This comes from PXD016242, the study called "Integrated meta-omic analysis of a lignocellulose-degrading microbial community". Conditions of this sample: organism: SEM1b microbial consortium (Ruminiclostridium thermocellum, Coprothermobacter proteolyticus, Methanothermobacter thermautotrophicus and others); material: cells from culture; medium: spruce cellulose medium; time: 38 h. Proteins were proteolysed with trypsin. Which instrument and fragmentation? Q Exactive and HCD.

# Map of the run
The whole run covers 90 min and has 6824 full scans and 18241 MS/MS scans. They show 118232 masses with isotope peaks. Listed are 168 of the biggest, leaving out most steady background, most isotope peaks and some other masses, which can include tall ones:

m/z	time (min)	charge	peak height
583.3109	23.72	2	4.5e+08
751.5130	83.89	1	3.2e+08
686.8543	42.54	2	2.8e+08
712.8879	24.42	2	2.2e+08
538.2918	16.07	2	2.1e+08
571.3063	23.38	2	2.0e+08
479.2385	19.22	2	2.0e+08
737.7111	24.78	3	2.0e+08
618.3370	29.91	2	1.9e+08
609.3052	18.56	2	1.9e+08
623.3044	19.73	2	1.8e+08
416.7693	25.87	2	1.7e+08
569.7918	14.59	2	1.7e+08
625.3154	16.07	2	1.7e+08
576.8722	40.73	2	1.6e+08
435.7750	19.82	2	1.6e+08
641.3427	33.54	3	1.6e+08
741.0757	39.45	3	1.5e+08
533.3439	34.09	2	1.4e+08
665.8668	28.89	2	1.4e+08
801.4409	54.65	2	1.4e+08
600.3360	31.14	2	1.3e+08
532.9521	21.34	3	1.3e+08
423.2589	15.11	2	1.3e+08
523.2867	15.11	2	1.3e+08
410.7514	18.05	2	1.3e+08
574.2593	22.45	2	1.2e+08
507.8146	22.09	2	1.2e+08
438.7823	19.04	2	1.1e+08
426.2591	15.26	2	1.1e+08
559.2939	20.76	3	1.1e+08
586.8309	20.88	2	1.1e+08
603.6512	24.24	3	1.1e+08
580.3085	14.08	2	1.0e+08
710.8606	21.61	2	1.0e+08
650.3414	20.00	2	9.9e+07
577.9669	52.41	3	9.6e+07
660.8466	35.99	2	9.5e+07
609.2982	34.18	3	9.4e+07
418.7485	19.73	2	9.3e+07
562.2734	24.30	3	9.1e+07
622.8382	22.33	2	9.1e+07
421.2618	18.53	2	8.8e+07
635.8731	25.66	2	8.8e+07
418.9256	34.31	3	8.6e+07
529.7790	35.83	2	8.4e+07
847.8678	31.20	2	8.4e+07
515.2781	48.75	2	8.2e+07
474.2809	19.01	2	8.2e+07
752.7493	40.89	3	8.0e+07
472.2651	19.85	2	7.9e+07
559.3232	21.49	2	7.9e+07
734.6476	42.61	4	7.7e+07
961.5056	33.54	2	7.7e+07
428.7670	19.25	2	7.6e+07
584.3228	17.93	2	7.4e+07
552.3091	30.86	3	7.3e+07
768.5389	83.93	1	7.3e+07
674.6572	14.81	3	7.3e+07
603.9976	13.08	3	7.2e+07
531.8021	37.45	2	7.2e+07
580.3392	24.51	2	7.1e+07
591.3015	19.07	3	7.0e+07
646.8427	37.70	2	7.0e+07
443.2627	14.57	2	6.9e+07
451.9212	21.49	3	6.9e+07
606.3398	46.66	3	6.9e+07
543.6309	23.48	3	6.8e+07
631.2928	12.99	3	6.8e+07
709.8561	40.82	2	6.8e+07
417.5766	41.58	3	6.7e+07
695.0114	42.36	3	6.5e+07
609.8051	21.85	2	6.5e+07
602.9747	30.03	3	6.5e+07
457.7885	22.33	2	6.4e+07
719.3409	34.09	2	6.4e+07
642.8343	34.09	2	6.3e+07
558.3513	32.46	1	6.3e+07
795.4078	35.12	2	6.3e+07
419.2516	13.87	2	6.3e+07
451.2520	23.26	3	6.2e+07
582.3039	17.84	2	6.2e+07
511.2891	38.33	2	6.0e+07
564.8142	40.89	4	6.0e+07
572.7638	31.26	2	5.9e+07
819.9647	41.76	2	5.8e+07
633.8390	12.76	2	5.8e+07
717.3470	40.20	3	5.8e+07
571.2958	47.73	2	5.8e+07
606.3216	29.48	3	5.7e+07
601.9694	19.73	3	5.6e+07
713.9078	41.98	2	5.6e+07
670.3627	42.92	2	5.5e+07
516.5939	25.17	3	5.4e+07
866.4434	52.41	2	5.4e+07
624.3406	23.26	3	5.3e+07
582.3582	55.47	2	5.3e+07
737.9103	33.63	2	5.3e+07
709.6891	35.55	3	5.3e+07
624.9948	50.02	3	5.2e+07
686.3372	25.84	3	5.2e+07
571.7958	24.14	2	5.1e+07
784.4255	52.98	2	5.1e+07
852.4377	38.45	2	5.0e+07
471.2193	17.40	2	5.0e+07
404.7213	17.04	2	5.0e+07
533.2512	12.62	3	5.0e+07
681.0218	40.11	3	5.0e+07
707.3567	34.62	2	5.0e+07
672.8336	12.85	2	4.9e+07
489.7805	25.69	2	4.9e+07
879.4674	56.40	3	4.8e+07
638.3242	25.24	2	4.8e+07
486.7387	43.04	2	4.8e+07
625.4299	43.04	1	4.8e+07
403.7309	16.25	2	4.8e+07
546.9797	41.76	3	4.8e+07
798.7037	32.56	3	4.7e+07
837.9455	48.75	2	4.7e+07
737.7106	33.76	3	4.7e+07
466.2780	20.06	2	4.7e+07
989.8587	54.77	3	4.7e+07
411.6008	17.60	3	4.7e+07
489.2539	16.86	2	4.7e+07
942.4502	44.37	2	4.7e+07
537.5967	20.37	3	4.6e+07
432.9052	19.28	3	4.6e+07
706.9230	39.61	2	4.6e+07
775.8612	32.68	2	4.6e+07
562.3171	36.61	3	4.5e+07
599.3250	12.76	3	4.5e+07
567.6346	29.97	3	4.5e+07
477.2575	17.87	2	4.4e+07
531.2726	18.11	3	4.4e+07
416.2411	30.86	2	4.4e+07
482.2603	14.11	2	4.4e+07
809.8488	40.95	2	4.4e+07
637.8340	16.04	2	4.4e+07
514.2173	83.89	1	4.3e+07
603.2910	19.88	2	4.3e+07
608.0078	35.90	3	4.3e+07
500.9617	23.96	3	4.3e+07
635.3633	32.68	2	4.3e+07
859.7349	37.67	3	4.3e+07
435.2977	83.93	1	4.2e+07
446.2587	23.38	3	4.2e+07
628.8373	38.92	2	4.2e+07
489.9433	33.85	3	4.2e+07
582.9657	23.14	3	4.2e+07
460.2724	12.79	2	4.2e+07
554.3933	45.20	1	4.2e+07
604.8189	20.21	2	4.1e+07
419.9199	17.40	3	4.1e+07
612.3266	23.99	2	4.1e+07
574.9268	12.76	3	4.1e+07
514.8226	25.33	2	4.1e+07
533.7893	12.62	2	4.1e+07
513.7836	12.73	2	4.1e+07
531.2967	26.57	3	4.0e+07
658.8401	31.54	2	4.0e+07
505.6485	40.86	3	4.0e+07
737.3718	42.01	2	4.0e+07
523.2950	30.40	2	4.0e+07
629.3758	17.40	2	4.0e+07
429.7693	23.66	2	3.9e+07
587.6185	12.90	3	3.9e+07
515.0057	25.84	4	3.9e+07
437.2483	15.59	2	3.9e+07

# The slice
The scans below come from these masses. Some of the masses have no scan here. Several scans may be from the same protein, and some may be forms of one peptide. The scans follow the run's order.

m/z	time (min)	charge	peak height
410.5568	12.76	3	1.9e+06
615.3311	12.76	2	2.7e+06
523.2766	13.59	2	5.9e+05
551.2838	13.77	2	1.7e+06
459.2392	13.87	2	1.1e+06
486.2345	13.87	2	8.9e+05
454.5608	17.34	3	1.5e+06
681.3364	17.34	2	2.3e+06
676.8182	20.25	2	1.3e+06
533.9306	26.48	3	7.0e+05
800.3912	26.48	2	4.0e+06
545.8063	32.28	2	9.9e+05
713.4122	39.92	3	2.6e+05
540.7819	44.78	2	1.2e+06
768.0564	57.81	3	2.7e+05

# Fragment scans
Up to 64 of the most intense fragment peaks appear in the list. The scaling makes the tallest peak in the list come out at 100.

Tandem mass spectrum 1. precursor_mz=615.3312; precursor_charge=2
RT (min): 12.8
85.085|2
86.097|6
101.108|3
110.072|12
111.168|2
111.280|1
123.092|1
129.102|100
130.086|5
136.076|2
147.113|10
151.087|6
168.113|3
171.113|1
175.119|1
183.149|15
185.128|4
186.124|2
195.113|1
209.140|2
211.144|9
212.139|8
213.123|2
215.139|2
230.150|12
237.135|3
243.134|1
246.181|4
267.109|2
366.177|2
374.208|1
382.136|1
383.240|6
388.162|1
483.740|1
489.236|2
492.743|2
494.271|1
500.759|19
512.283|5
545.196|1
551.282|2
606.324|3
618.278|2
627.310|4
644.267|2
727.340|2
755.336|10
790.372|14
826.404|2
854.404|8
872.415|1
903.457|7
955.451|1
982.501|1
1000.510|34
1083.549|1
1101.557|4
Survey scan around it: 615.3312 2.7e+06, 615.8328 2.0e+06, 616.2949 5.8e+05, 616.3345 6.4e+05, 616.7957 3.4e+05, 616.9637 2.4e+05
Ion assignments: 129.102 = y(1)-H2O | 1000.510 = y(8) | 500.759 = y(8)++ | 183.149 = PL-CO internal | 790.372 = y(6) | 110.072 = immonium H | 230.150 = b(2) | 147.113 = y(1) | 755.336 = PLYDEH internal | 211.144 = PL internal | 212.139 = b(2)-H2O | 903.457 = y(7) | 383.240 = y(3) | 86.097 = immonium L/I | 130.086 = y(1)-NH3 | 512.283 = y(4) | 1101.557 = y(9) | 627.310 = y(5) | 246.181 = y(2) | 101.108 = a(1) | 606.324 = prec-H2O++ | 237.135 = HV internal | 489.236 = PLYD internal | 551.282 = y(9)++ | 618.278 = PLYDE internal | 492.743 = b(8)++ | 267.109 = EH internal | 213.123 = b(2)-NH3 | 366.177 = EHV internal | 136.076 = immonium Y | 209.140 = HV-CO internal | 982.501 = y(8)-H2O | 545.196 = YDEH internal | 494.271 = y(4)-H2O | 374.208 = PLY internal | 1083.549 = b(9) | 483.740 = b(8)-H2O++ | 382.136 = DEH internal
Candidate sequences:
1) KTPLYDEHVK, probability 0.99
Protein: Aminomethyltransferase (gcvT, A0A1H2VIG7, Tepidimicrobium xylanilyticum)

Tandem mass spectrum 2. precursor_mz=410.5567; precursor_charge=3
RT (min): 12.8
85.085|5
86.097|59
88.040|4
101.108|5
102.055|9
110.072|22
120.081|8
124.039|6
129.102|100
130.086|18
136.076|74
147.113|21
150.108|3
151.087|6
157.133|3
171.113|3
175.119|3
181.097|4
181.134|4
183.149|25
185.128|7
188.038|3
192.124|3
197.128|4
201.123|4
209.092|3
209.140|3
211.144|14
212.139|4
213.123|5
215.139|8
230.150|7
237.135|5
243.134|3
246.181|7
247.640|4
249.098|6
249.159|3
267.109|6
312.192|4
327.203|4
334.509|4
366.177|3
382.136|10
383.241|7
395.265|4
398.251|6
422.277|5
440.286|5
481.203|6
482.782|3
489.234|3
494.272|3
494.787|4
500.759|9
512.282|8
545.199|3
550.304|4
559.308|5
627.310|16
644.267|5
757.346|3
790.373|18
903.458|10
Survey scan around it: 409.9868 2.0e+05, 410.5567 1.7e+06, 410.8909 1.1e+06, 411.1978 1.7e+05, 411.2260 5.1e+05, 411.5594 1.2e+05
The same neutral mass as scan 1, in a different charge state and at about the same time. Recurring here: scan 1's y(1), y(2), y(3), y(4), y(5), y(6), y(7) and y(8)++.
Ion assignments: 129.102 = y(1)-H2O | 136.076 = immonium Y | 86.097 = immonium L/I | 183.149 = PL-CO internal | 110.072 = immonium H | 147.113 = y(1) | 790.373 = y(6) | 130.086 = y(1)-NH3 | 627.310 = y(5) | 211.144 = PL internal | 382.136 = DEH internal | 903.458 = y(7) | 102.055 = immonium E | 500.759 = y(8)++ | 512.282 = y(4) | 383.241 = y(3) | 246.181 = y(2) | 230.150 = b(2) | 249.098 = EH-H2O internal | 267.109 = EH internal | 481.203 = DEHV internal | 440.286 = b(4) | 422.277 = b(4)-H2O | 101.108 = a(1) | 237.135 = HV internal | 213.123 = b(2)-NH3 | 312.192 = TPL internal | 247.640 = y(4)-H2O++ | 212.139 = b(2)-H2O | 327.203 = b(3) | 88.040 = immonium D | 545.199 = YDEH internal | 192.124 = y(3)++ | 489.234 = PLYD internal | 494.272 = y(4)-H2O | 366.177 = EHV internal | 209.140 = HV-CO internal
Candidate sequences:
1) KTPLYDEHVK, probability 0.99
Protein: Aminomethyltransferase (gcvT, A0A1H2VIG7, Tepidimicrobium xylanilyticum)

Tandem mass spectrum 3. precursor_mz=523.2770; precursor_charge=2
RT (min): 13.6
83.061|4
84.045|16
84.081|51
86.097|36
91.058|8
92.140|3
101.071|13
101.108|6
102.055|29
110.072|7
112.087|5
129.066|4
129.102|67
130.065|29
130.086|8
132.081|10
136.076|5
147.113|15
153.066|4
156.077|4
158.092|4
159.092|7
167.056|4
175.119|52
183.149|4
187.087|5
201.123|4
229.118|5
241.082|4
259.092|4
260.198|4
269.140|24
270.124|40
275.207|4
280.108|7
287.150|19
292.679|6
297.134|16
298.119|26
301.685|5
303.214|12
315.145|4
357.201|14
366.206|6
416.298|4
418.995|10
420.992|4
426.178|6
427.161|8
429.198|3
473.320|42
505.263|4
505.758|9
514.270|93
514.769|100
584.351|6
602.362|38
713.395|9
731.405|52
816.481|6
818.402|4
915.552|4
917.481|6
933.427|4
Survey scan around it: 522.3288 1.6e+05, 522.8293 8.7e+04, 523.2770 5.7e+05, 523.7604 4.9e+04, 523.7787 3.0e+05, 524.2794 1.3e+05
Ion assignments: 514.769 = prec-H2O++ iso1 | 514.270 = prec-H2O++ | 175.119 = y(1) | 731.405 = y(6) | 84.081 = immonium K-NH3 | 473.320 = y(4) | 602.362 = y(5) | 86.097 = immonium L/I | 102.055 = immonium E | 298.119 = b(2)-NH3 | 287.150 = a(2) | 297.134 = b(2)-H2O | 84.045 = immonium E-H2O | 357.201 = y(6)-H2O++ | 101.071 = a(1) | 303.214 = y(2) | 713.395 = y(6)-H2O | 427.161 = b(3)-NH3 | 159.092 = immonium W | 584.351 = y(5)-H2O | 292.679 = y(5)-H2O++ | 917.481 = y(7) | 426.178 = b(3)-H2O | 101.108 = immonium K | 366.206 = y(6)++ | 301.685 = y(5)++ | 112.087 = immonium R-NH3 | 241.082 = EE-H2O internal | 416.298 = y(3) | 259.092 = EE internal | 315.145 = b(2) | 158.092 = y(1)-NH3 | 429.198 = EEGL internal
Candidate sequences:
1) QWEEGLKR, probability 0.99
Protein: Aminomethyltransferase (gcvT, A0A1H2VIG7, Tepidimicrobium xylanilyticum)

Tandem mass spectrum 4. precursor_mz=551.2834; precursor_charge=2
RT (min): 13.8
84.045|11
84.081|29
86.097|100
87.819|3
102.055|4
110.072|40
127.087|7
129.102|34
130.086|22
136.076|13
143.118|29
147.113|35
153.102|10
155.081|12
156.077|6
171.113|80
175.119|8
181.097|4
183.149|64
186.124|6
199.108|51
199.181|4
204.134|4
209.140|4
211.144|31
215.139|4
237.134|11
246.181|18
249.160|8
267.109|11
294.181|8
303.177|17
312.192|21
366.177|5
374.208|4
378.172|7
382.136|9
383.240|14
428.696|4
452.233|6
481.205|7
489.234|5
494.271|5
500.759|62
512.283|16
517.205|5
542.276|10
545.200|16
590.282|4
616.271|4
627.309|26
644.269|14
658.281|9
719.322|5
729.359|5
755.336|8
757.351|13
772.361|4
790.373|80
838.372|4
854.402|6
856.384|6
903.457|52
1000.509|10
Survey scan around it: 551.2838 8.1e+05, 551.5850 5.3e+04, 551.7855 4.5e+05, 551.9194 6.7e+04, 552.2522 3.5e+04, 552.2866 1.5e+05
Relative to scan 1, the neutral mass is about 128.10 Da lighter. The peaks in common include scan 1's y(2), y(3), y(4), y(5), y(6), y(7), y(8) and y(8)++. Shifted by that mass, divided by the ion's charge: scan 1's b(8)++ to 428.696 (b(7)++ here).
Ion assignments: 86.097 = immonium L/I | 790.373 = y(6) | 171.113 = a(2) | 183.149 = PL-CO internal | 500.759 = y(8)++ | 903.457 = y(7) | 199.108 = b(2) | 110.072 = immonium H | 147.113 = y(1) | 129.102 = y(1)-H2O | 211.144 = PL internal | 84.081 = immonium K-NH3 | 627.309 = y(5) | 130.086 = y(1)-NH3 | 312.192 = b(3) | 246.181 = y(2) | 512.283 = y(4) | 545.200 = YDEH internal | 383.240 = y(3) | 136.076 = immonium Y | 267.109 = EH internal | 84.045 = immonium E-H2O | 237.134 = HV internal | 1000.509 = y(8) | 542.276 = prec-H2O++ | 382.136 = DEH internal | 755.336 = PLYDEH internal | 294.181 = b(3)-H2O | 481.205 = DEHV internal | 452.233 = y(7)++ | 856.384 = b(7) | 366.177 = EHV internal | 719.322 = b(6) | 489.234 = PLYD internal | 494.271 = y(4)-H2O | 590.282 = b(5) | 428.696 = b(7)++ | 181.097 = b(2)-H2O | 209.140 = HV-CO internal | 772.361 = y(6)-H2O | 374.208 = PLY internal | 102.055 = immonium E | 838.372 = b(7)-H2O
Candidate sequences:
1) TPLYDEHVK, probability 0.99
Protein: Aminomethyltransferase (gcvT, A0A1H2VIG7, Tepidimicrobium xylanilyticum)

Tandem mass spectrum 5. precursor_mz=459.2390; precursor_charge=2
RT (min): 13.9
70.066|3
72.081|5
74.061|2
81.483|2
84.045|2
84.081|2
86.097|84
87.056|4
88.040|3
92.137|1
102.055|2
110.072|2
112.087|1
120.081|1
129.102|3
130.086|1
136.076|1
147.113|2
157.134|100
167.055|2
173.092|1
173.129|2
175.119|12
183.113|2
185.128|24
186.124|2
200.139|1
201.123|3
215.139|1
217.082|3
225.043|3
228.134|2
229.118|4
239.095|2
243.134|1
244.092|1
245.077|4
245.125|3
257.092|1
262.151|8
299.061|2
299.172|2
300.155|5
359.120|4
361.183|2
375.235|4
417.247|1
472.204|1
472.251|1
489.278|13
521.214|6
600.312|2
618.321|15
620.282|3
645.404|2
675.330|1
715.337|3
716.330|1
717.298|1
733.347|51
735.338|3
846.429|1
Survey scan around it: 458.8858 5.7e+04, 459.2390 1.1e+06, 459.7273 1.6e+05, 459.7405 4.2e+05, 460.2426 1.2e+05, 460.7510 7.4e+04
Ion assignments: 157.134 = a(2) | 86.097 = immonium L/I | 733.347 = y(6) | 185.128 = b(2) | 618.321 = y(5) | 489.278 = y(4) | 175.119 = y(1) | 300.155 = b(3) | 72.081 = immonium V | 359.120 = DEN internal | 87.056 = immonium N | 375.235 = y(3) | 245.077 = DE internal | 201.123 = TV internal | 715.337 = y(6)-H2O | 217.082 = DE-CO internal | 88.040 = immonium D | 102.055 = immonium E | 600.312 = y(5)-H2O | 173.129 = TV-CO internal | 183.113 = TV-H2O internal | 84.045 = immonium E-H2O | 74.061 = immonium T | 112.087 = immonium R-NH3 | 244.092 = EN internal | 472.251 = y(4)-NH3
Candidate sequences:
1) LADENTVR, probability 0.98
Protein: Signal transduction histidine kinase, LytS (Cst_c04940, L7VLX7, Thermoclostridium stercorarium)

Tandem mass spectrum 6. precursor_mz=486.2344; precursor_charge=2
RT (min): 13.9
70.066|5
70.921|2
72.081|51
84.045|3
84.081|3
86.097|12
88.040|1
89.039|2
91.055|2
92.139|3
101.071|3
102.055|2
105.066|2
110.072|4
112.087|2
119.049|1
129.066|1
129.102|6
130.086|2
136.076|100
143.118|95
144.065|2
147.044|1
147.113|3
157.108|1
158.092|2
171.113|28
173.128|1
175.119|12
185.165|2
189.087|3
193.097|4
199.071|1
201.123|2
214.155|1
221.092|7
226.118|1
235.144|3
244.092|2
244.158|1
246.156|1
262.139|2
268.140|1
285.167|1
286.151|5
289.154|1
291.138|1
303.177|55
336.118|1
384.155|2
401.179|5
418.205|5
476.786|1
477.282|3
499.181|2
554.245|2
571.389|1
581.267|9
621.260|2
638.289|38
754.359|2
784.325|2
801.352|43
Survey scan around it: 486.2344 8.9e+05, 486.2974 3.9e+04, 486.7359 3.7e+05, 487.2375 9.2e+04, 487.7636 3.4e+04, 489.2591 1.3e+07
Ion assignments: 136.076 = immonium Y | 143.118 = a(2) | 303.177 = y(2) | 72.081 = immonium V | 801.352 = y(6) | 638.289 = y(5) | 171.113 = b(2) | 175.119 = y(1) | 581.267 = y(4) | 221.092 = YG internal | 286.151 = y(2)-NH3 | 418.205 = y(3) | 401.179 = y(6)++ | 193.097 = YG-CO internal | 84.045 = immonium Q-NH3 | 101.071 = immonium Q | 784.325 = y(6)-NH3 | 112.087 = immonium R-NH3 | 158.092 = y(1)-NH3 | 384.155 = YGY internal | 499.181 = YGYD internal | 621.260 = y(5)-NH3 | 244.092 = DQ internal | 88.040 = immonium D | 285.167 = y(2)-H2O | 157.108 = y(1)-H2O | 336.118 = GYD internal | 291.138 = y(4)++
Candidate sequences:
1) AVYGYDQR, probability 0.99
Protein: Oxidoreductase domain protein (Cst_c10340, L7VMR0, Thermoclostridium stercorarium)

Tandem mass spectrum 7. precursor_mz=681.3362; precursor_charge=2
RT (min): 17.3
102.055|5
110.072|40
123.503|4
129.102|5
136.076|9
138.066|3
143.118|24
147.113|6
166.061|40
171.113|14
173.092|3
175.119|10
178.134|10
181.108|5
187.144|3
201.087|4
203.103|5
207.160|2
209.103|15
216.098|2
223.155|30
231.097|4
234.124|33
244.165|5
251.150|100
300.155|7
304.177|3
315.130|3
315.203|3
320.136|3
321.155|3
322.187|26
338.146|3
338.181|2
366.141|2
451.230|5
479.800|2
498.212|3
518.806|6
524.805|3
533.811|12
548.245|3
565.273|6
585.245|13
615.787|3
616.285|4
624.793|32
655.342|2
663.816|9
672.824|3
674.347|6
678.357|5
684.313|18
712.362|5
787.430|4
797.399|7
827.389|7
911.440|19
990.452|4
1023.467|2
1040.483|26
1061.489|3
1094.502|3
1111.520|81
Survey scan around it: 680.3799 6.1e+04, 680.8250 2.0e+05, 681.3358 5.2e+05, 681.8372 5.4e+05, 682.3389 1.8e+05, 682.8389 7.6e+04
Ion assignments: 251.150 = b(2) | 1111.520 = y(9) | 110.072 = immonium H | 624.793 = y(10)++ | 223.155 = a(2) | 322.187 = b(3) | 1040.483 = y(8) | 911.440 = y(7) | 684.313 = y(5) | 209.103 = HA internal | 585.245 = y(4) | 175.119 = y(1) | 136.076 = immonium Y | 797.399 = y(6) | 565.273 = b(5) | 451.230 = b(4) | 181.108 = HA-CO internal | 102.055 = immonium E | 678.357 = b(6) | 616.285 = y(10)-NH3++ | 201.087 = AE internal | 1094.502 = y(9)-NH3 | 315.130 = AEN internal | 304.177 = b(3)-H2O | 548.245 = b(5)-NH3 | 338.146 = HAE internal | 498.212 = y(3) | 615.787 = y(10)-H2O++ | 173.092 = AE-CO internal | 672.824 = prec-NH3++ | 320.136 = HAE-H2O internal | 321.155 = y(2)-NH3 | 338.181 = y(2)
Candidate sequences:
1) LHAENIVSC[Carbamidomethyl]YR, probability 0.99
Protein: Oxidoreductase domain protein (Cst_c10340, L7VMR0, Thermoclostridium stercorarium)

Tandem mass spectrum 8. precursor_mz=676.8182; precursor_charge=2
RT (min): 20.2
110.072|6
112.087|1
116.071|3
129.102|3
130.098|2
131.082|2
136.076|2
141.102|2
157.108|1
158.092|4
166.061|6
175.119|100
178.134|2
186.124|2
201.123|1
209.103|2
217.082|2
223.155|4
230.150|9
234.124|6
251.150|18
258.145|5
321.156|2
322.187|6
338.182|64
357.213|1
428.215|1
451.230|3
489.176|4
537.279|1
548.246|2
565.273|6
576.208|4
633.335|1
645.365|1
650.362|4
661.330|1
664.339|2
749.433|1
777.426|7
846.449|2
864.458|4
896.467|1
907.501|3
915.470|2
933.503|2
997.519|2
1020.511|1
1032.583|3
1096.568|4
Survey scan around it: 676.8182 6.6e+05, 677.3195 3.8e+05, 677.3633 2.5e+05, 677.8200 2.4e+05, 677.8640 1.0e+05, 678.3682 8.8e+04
Compared with scan 7, the neutral mass is about 9.04 Da lighter. The peaks in common include scan 7's b(2), b(3), b(4), b(5), y(1) and y(2). Moved by the same mass: scan 7's y(3) to 489.176, y(4) to 576.208.
Ion assignments: 175.119 = y(1) | 338.182 = y(2) | 251.150 = b(2) | 777.426 = b(7) | 322.187 = b(3) | 565.273 = b(5) | 110.072 = immonium H | 158.092 = y(1)-NH3 | 489.176 = y(3) | 223.155 = a(2) | 576.208 = y(4) | 864.458 = b(8) | 451.230 = b(4) | 136.076 = immonium Y | 548.246 = b(5)-NH3 | 846.449 = b(8)-H2O | 321.156 = y(2)-NH3 | 209.103 = HA internal | 112.087 = immonium R-NH3 | 749.433 = a(7) | 661.330 = b(6)-NH3 | 157.108 = y(1)-H2O | 428.215 = AENI internal | 537.279 = a(5)
Candidate sequences:
1) LHAENIVSC[Trioxidation]YR, probability 0.90
Protein: Oxidoreductase domain protein (Cst_c10340, L7VMR0, Thermoclostridium stercorarium)

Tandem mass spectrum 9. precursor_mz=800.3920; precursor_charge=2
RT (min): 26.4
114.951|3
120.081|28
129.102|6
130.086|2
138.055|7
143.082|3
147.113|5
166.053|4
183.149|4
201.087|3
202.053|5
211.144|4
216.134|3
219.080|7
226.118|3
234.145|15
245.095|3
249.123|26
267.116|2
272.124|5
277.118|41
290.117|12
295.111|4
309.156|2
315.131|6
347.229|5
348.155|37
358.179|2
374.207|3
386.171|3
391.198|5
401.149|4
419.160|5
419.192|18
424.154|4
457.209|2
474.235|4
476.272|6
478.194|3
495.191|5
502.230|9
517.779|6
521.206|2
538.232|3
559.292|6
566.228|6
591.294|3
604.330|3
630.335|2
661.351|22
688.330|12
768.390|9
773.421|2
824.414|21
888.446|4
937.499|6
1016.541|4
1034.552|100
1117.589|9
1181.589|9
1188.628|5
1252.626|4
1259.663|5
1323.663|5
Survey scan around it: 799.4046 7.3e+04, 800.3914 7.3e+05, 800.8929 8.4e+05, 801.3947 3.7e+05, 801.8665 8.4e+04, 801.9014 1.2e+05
Ion assignments: 1034.552 = y(9) | 277.118 = b(2) | 348.155 = b(3) | 120.081 = immonium F | 249.123 = a(2) | 661.351 = y(6) | 824.414 = y(7) | 419.192 = b(4) | 234.145 = y(2) | 290.117 = AAM[Oxidation] internal | 688.330 = PLYGNE[Methyl] internal | 502.230 = b(5)-CH4SO | 768.390 = prec-CH4SO++ | 1181.589 = y(10) | 1117.589 = y(10)-CH4SO | 219.080 = AM[Oxidation] internal | 315.131 = GNE[Methyl] internal | 566.228 = b(5) | 517.779 = y(9)++ | 937.499 = y(8) | 129.102 = y(1)-H2O | 347.229 = y(3) | 1323.663 = y(12) | 419.160 = EAAM[Oxidation] internal | 1188.628 = y(11)-CH4SO | 147.113 = y(1) | 1259.663 = y(12)-CH4SO | 272.124 = EAA internal | 391.198 = a(4) | 1252.626 = y(11) | 211.144 = PL internal | 1016.541 = y(9)-H2O | 183.149 = PL-CO internal | 374.207 = PLY internal | 478.194 = YGNE[Methyl] internal | 538.232 = a(5) | 591.294 = y(10)++ | 201.087 = EA internal | 143.082 = AA internal | 604.330 = y(5) | 216.134 = y(2)-H2O | 245.095 = M[Oxidation]P internal | 358.179 = M[Oxidation]PL internal | 130.086 = y(1)-NH3
Candidate sequences:
1) FEAAM[Oxidation]PLYGNE[Methyl]ISK, probability 0.65
2) another sequence or form, probability 0.35
Protein: Aminomethyltransferase (gcvT, A0A1H2VIG7, Tepidimicrobium xylanilyticum), if the peptide is right

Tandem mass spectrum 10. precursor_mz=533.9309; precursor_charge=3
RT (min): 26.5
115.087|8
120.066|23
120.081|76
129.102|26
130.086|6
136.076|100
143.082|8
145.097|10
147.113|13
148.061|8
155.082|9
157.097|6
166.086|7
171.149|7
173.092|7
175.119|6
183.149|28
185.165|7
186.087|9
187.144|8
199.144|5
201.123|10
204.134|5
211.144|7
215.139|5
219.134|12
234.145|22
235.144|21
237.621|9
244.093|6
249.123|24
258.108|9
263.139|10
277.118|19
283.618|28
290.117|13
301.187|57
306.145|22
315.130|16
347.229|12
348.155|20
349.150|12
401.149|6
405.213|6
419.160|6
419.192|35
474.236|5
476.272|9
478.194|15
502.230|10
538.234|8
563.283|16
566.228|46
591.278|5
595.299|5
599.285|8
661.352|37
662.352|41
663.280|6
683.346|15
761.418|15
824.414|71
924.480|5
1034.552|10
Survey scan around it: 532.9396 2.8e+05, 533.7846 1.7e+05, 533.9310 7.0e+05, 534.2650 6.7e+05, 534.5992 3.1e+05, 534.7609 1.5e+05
Ion assignments: 136.076 = immonium Y | 120.081 = immonium F | 824.414 = y(7) | 566.228 = b(5) | 661.352 = y(6) | 419.192 = b(4) | 183.149 = PL-CO internal | 129.102 = y(1)-H2O | 249.123 = a(2) | 234.145 = y(2) | 348.155 = b(3) | 277.118 = b(2) | 315.130 = GNE[Methyl] internal | 478.194 = YGNE[Methyl] internal | 147.113 = y(1) | 290.117 = AAM[Oxidation] internal | 347.229 = y(3) | 1034.552 = y(9) | 201.123 = IS internal | 502.230 = b(5)-CH4SO | 258.108 = NE[Methyl] internal | 599.285 = b(6)-CH4SO | 538.234 = a(5) | 143.082 = AA internal | 115.087 = AA-CO internal | 211.144 = PL internal | 663.280 = b(6) | 419.160 = EAAM[Oxidation] internal | 130.086 = y(1)-NH3
Candidate sequences:
1) FEAAM[Oxidation]PLYGNE[Methyl]ISK, probability 0.60
2) another sequence or form, probability 0.40
Protein: Aminomethyltransferase (gcvT, A0A1H2VIG7, Tepidimicrobium xylanilyticum), if the peptide is right

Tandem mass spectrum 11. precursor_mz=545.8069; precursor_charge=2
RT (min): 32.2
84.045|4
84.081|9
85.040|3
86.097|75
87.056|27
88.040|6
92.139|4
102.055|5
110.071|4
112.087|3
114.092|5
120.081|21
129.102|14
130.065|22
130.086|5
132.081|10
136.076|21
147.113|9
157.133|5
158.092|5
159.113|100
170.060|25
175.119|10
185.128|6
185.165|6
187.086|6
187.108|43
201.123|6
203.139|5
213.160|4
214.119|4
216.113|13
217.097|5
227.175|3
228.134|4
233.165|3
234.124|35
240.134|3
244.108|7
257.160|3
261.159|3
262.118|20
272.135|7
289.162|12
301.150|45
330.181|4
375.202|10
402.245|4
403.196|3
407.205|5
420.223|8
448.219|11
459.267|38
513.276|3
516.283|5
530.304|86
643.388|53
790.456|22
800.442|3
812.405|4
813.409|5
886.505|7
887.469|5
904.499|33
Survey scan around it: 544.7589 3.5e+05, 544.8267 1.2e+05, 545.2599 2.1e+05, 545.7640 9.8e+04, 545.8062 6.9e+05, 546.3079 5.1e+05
Ion assignments: 159.113 = a(2) | 530.304 = y(6) | 86.097 = immonium L/I | 643.388 = y(7) | 301.150 = b(3) | 187.108 = b(2) | 459.267 = y(5) | 234.124 = NF-CO internal | 904.499 = y(9) | 87.056 = immonium N | 790.456 = y(8) | 120.081 = immonium F | 262.118 = NF internal | 289.162 = y(3) | 448.219 = b(4) | 375.202 = NFI internal | 175.119 = y(1) | 420.223 = a(4) | 272.135 = y(3)-NH3 | 185.128 = IA internal | 158.092 = y(1)-NH3 | 887.469 = y(9)-NH3 | 157.133 = IA-CO internal | 402.245 = y(4) | 214.119 = VN internal | 228.134 = GLG internal | 112.087 = immonium R-NH3 | 233.165 = FI-CO internal | 261.159 = FI internal | 513.276 = y(6)-NH3
Candidate sequences:
1) SVNFIAGLGGR, probability 0.99
Protein: Pyruvate flavodoxin/ferredoxin oxidoreductase domain protein (Cthe_2796, A3DJ66, Acetivibrio thermocellus)

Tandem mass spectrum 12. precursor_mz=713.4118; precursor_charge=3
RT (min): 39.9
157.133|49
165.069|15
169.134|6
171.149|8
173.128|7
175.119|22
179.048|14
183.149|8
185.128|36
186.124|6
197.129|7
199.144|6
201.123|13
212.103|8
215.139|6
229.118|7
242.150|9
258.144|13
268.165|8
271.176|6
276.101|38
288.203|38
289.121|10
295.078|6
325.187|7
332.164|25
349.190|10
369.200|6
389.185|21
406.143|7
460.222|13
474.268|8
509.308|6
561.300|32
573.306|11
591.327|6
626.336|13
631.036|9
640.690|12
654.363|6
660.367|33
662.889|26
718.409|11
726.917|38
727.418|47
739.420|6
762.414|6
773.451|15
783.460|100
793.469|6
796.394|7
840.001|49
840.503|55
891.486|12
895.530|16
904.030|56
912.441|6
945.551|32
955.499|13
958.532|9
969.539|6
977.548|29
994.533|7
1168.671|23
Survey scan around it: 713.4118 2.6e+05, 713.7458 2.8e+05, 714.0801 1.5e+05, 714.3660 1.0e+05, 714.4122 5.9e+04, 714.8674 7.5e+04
Ion assignments: 783.460 = y(14)++ | 904.030 = y(16)++ | 840.503 = y(15)++ iso1 | 840.001 = y(15)++ | 157.133 = a(2) | 727.418 = y(13)++ iso1 | 726.917 = y(13)++ | 288.203 = y(2) | 276.101 = M[Oxidation]Q internal | 185.128 = b(2) | 660.367 = y(6) | 945.551 = y(17)-CH4SO++ | 561.300 = y(5) | 977.548 = y(17)++ | 662.889 = y(12)++ | 332.164 = b(3) | 1168.671 = y(11) | 175.119 = y(1) | 389.185 = IM[Oxidation]Q internal | 773.451 = y(7) | 460.222 = b(4) | 573.306 = b(5) | 718.409 = y(13)-NH3++ | 958.532 = y(9) | 242.150 = QL internal | 268.165 = b(3)-CH4SO | 474.268 = y(4) | 271.176 = y(2)-NH3 | 509.308 = b(5)-CH4SO
Candidate sequences:
1) AIM[Oxidation]QLLQRPLGQIVSGEIR, probability 0.99
Protein: Oligopeptide transport ATP-binding protein AppD (appD1, L7VMA5, Thermoclostridium stercorarium)

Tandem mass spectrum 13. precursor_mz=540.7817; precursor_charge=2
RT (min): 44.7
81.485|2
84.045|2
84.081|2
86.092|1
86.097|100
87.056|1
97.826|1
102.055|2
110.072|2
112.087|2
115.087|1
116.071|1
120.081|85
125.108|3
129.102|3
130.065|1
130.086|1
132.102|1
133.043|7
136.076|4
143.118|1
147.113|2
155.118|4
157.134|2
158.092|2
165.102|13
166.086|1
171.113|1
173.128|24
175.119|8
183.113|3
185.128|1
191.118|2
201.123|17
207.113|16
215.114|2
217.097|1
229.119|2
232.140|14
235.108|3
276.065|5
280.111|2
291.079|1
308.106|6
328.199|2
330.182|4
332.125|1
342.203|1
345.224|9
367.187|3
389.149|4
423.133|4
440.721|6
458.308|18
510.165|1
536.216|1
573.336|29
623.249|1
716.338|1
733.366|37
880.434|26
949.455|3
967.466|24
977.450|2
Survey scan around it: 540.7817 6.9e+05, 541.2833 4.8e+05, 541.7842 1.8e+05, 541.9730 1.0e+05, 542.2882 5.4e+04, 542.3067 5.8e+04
Ion assignments: 86.097 = immonium L/I | 120.081 = immonium F | 733.366 = y(6) | 573.336 = y(5) | 880.434 = y(7) | 173.128 = a(2) | 967.466 = y(8) | 458.308 = y(4) | 201.123 = b(2) | 207.113 = SF-CO internal | 232.140 = y(2) | 345.224 = y(3) | 175.119 = y(1) | 133.043 = immonium C(cam) | 440.721 = y(7)++ | 308.106 = FC[Carbamidomethyl] internal | 276.065 = C[Carbamidomethyl]D internal | 330.182 = b(3)-H2O | 423.133 = FC[Carbamidomethyl]D internal | 389.149 = C[Carbamidomethyl]DL internal | 367.187 = y(6)++ | 235.108 = SF internal | 949.455 = y(8)-H2O | 183.113 = b(2)-H2O | 215.114 = y(2)-NH3 | 280.111 = FC[Carbamidomethyl]-CO internal | 158.092 = y(1)-NH3 | 112.087 = immonium R-NH3 | 328.199 = y(3)-NH3 | 229.119 = DL internal | 171.113 = LG internal | 217.097 = SF-H2O internal | 716.338 = y(6)-NH3 | 536.216 = FC[Carbamidomethyl]DL internal | 510.165 = SFC[Carbamidomethyl]D internal | 143.118 = LG-CO internal | 342.203 = DLL internal | 623.249 = b(5)
Candidate sequences:
1) LSFC[Carbamidomethyl]DLLGR, probability 0.99
Protein: glutamine synthetase (Cst_c17800, L7VKV0, Thermoclostridium stercorarium)

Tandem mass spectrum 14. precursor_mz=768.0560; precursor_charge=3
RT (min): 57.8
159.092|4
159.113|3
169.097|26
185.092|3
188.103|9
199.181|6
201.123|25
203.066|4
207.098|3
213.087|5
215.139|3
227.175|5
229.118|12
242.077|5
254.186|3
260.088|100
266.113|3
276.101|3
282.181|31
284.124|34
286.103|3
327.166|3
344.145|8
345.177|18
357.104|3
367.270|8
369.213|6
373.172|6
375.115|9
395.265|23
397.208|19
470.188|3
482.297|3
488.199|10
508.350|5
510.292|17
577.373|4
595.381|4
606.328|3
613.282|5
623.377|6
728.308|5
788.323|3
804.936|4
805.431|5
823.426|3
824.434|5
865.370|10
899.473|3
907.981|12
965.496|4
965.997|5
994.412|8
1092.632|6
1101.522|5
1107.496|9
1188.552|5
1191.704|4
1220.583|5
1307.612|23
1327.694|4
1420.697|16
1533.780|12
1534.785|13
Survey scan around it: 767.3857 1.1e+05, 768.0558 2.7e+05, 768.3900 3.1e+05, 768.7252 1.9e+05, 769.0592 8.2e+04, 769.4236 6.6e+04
Ion assignments: no ion series assigned
Candidate sequences: unidentified

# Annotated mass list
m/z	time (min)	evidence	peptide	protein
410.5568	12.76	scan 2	KTPLYDEHVK	gcvT
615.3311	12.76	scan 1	KTPLYDEHVK	gcvT
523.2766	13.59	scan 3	QWEEGLKR	gcvT
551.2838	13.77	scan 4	TPLYDEHVK	gcvT
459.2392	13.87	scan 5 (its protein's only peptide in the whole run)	LADENTVR	Signal transduction histidine kinase, LytS (L7VLX7) (rests on one peptide)
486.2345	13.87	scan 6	AVYGYDQR	Oxidoreductase domain protein (L7VMR0)
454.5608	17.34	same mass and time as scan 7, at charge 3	LHAENIVSC[Carbamidomethyl]YR	Oxidoreductase domain protein (L7VMR0)
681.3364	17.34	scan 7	LHAENIVSC[Carbamidomethyl]YR	Oxidoreductase domain protein (L7VMR0)
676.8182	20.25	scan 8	LHAENIVSC[Trioxidation]YR	Oxidoreductase domain protein (L7VMR0)
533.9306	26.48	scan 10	FEAAM[Oxidation]PLYGNE[Methyl]ISK (uncertain)	gcvT, if the peptide is right
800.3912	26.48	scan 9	FEAAM[Oxidation]PLYGNE[Methyl]ISK (uncertain)	gcvT, if the peptide is right
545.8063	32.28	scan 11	SVNFIAGLGGR	Pyruvate flavodoxin/ferredoxin oxidoreductase domain protein (A3DJ66)
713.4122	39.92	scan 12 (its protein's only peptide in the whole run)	AIM[Oxidation]QLLQRPLGQIVSGEIR	appD1 (rests on one peptide)
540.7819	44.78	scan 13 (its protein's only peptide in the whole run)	LSFC[Carbamidomethyl]DLLGR	glutamine synthetase (L7VKV0) (rests on one peptide)
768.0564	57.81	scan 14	no label	-

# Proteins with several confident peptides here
- Scans 1, 2, 3 and 4: 3 peptides of Aminomethyltransferase (gcvT, A0A1H2VIG7, Tepidimicrobium xylanilyticum). These scans cover residues 5-14 and 278-285 of its 365 residues. Scans 9 and 10 may belong here too.
- Scans 6, 7 and 8: 2 peptides of Oxidoreductase domain protein (Cst_c10340, L7VMR0, Thermoclostridium stercorarium). These scans cover residues 19-29 and 237-244 of its 337 residues.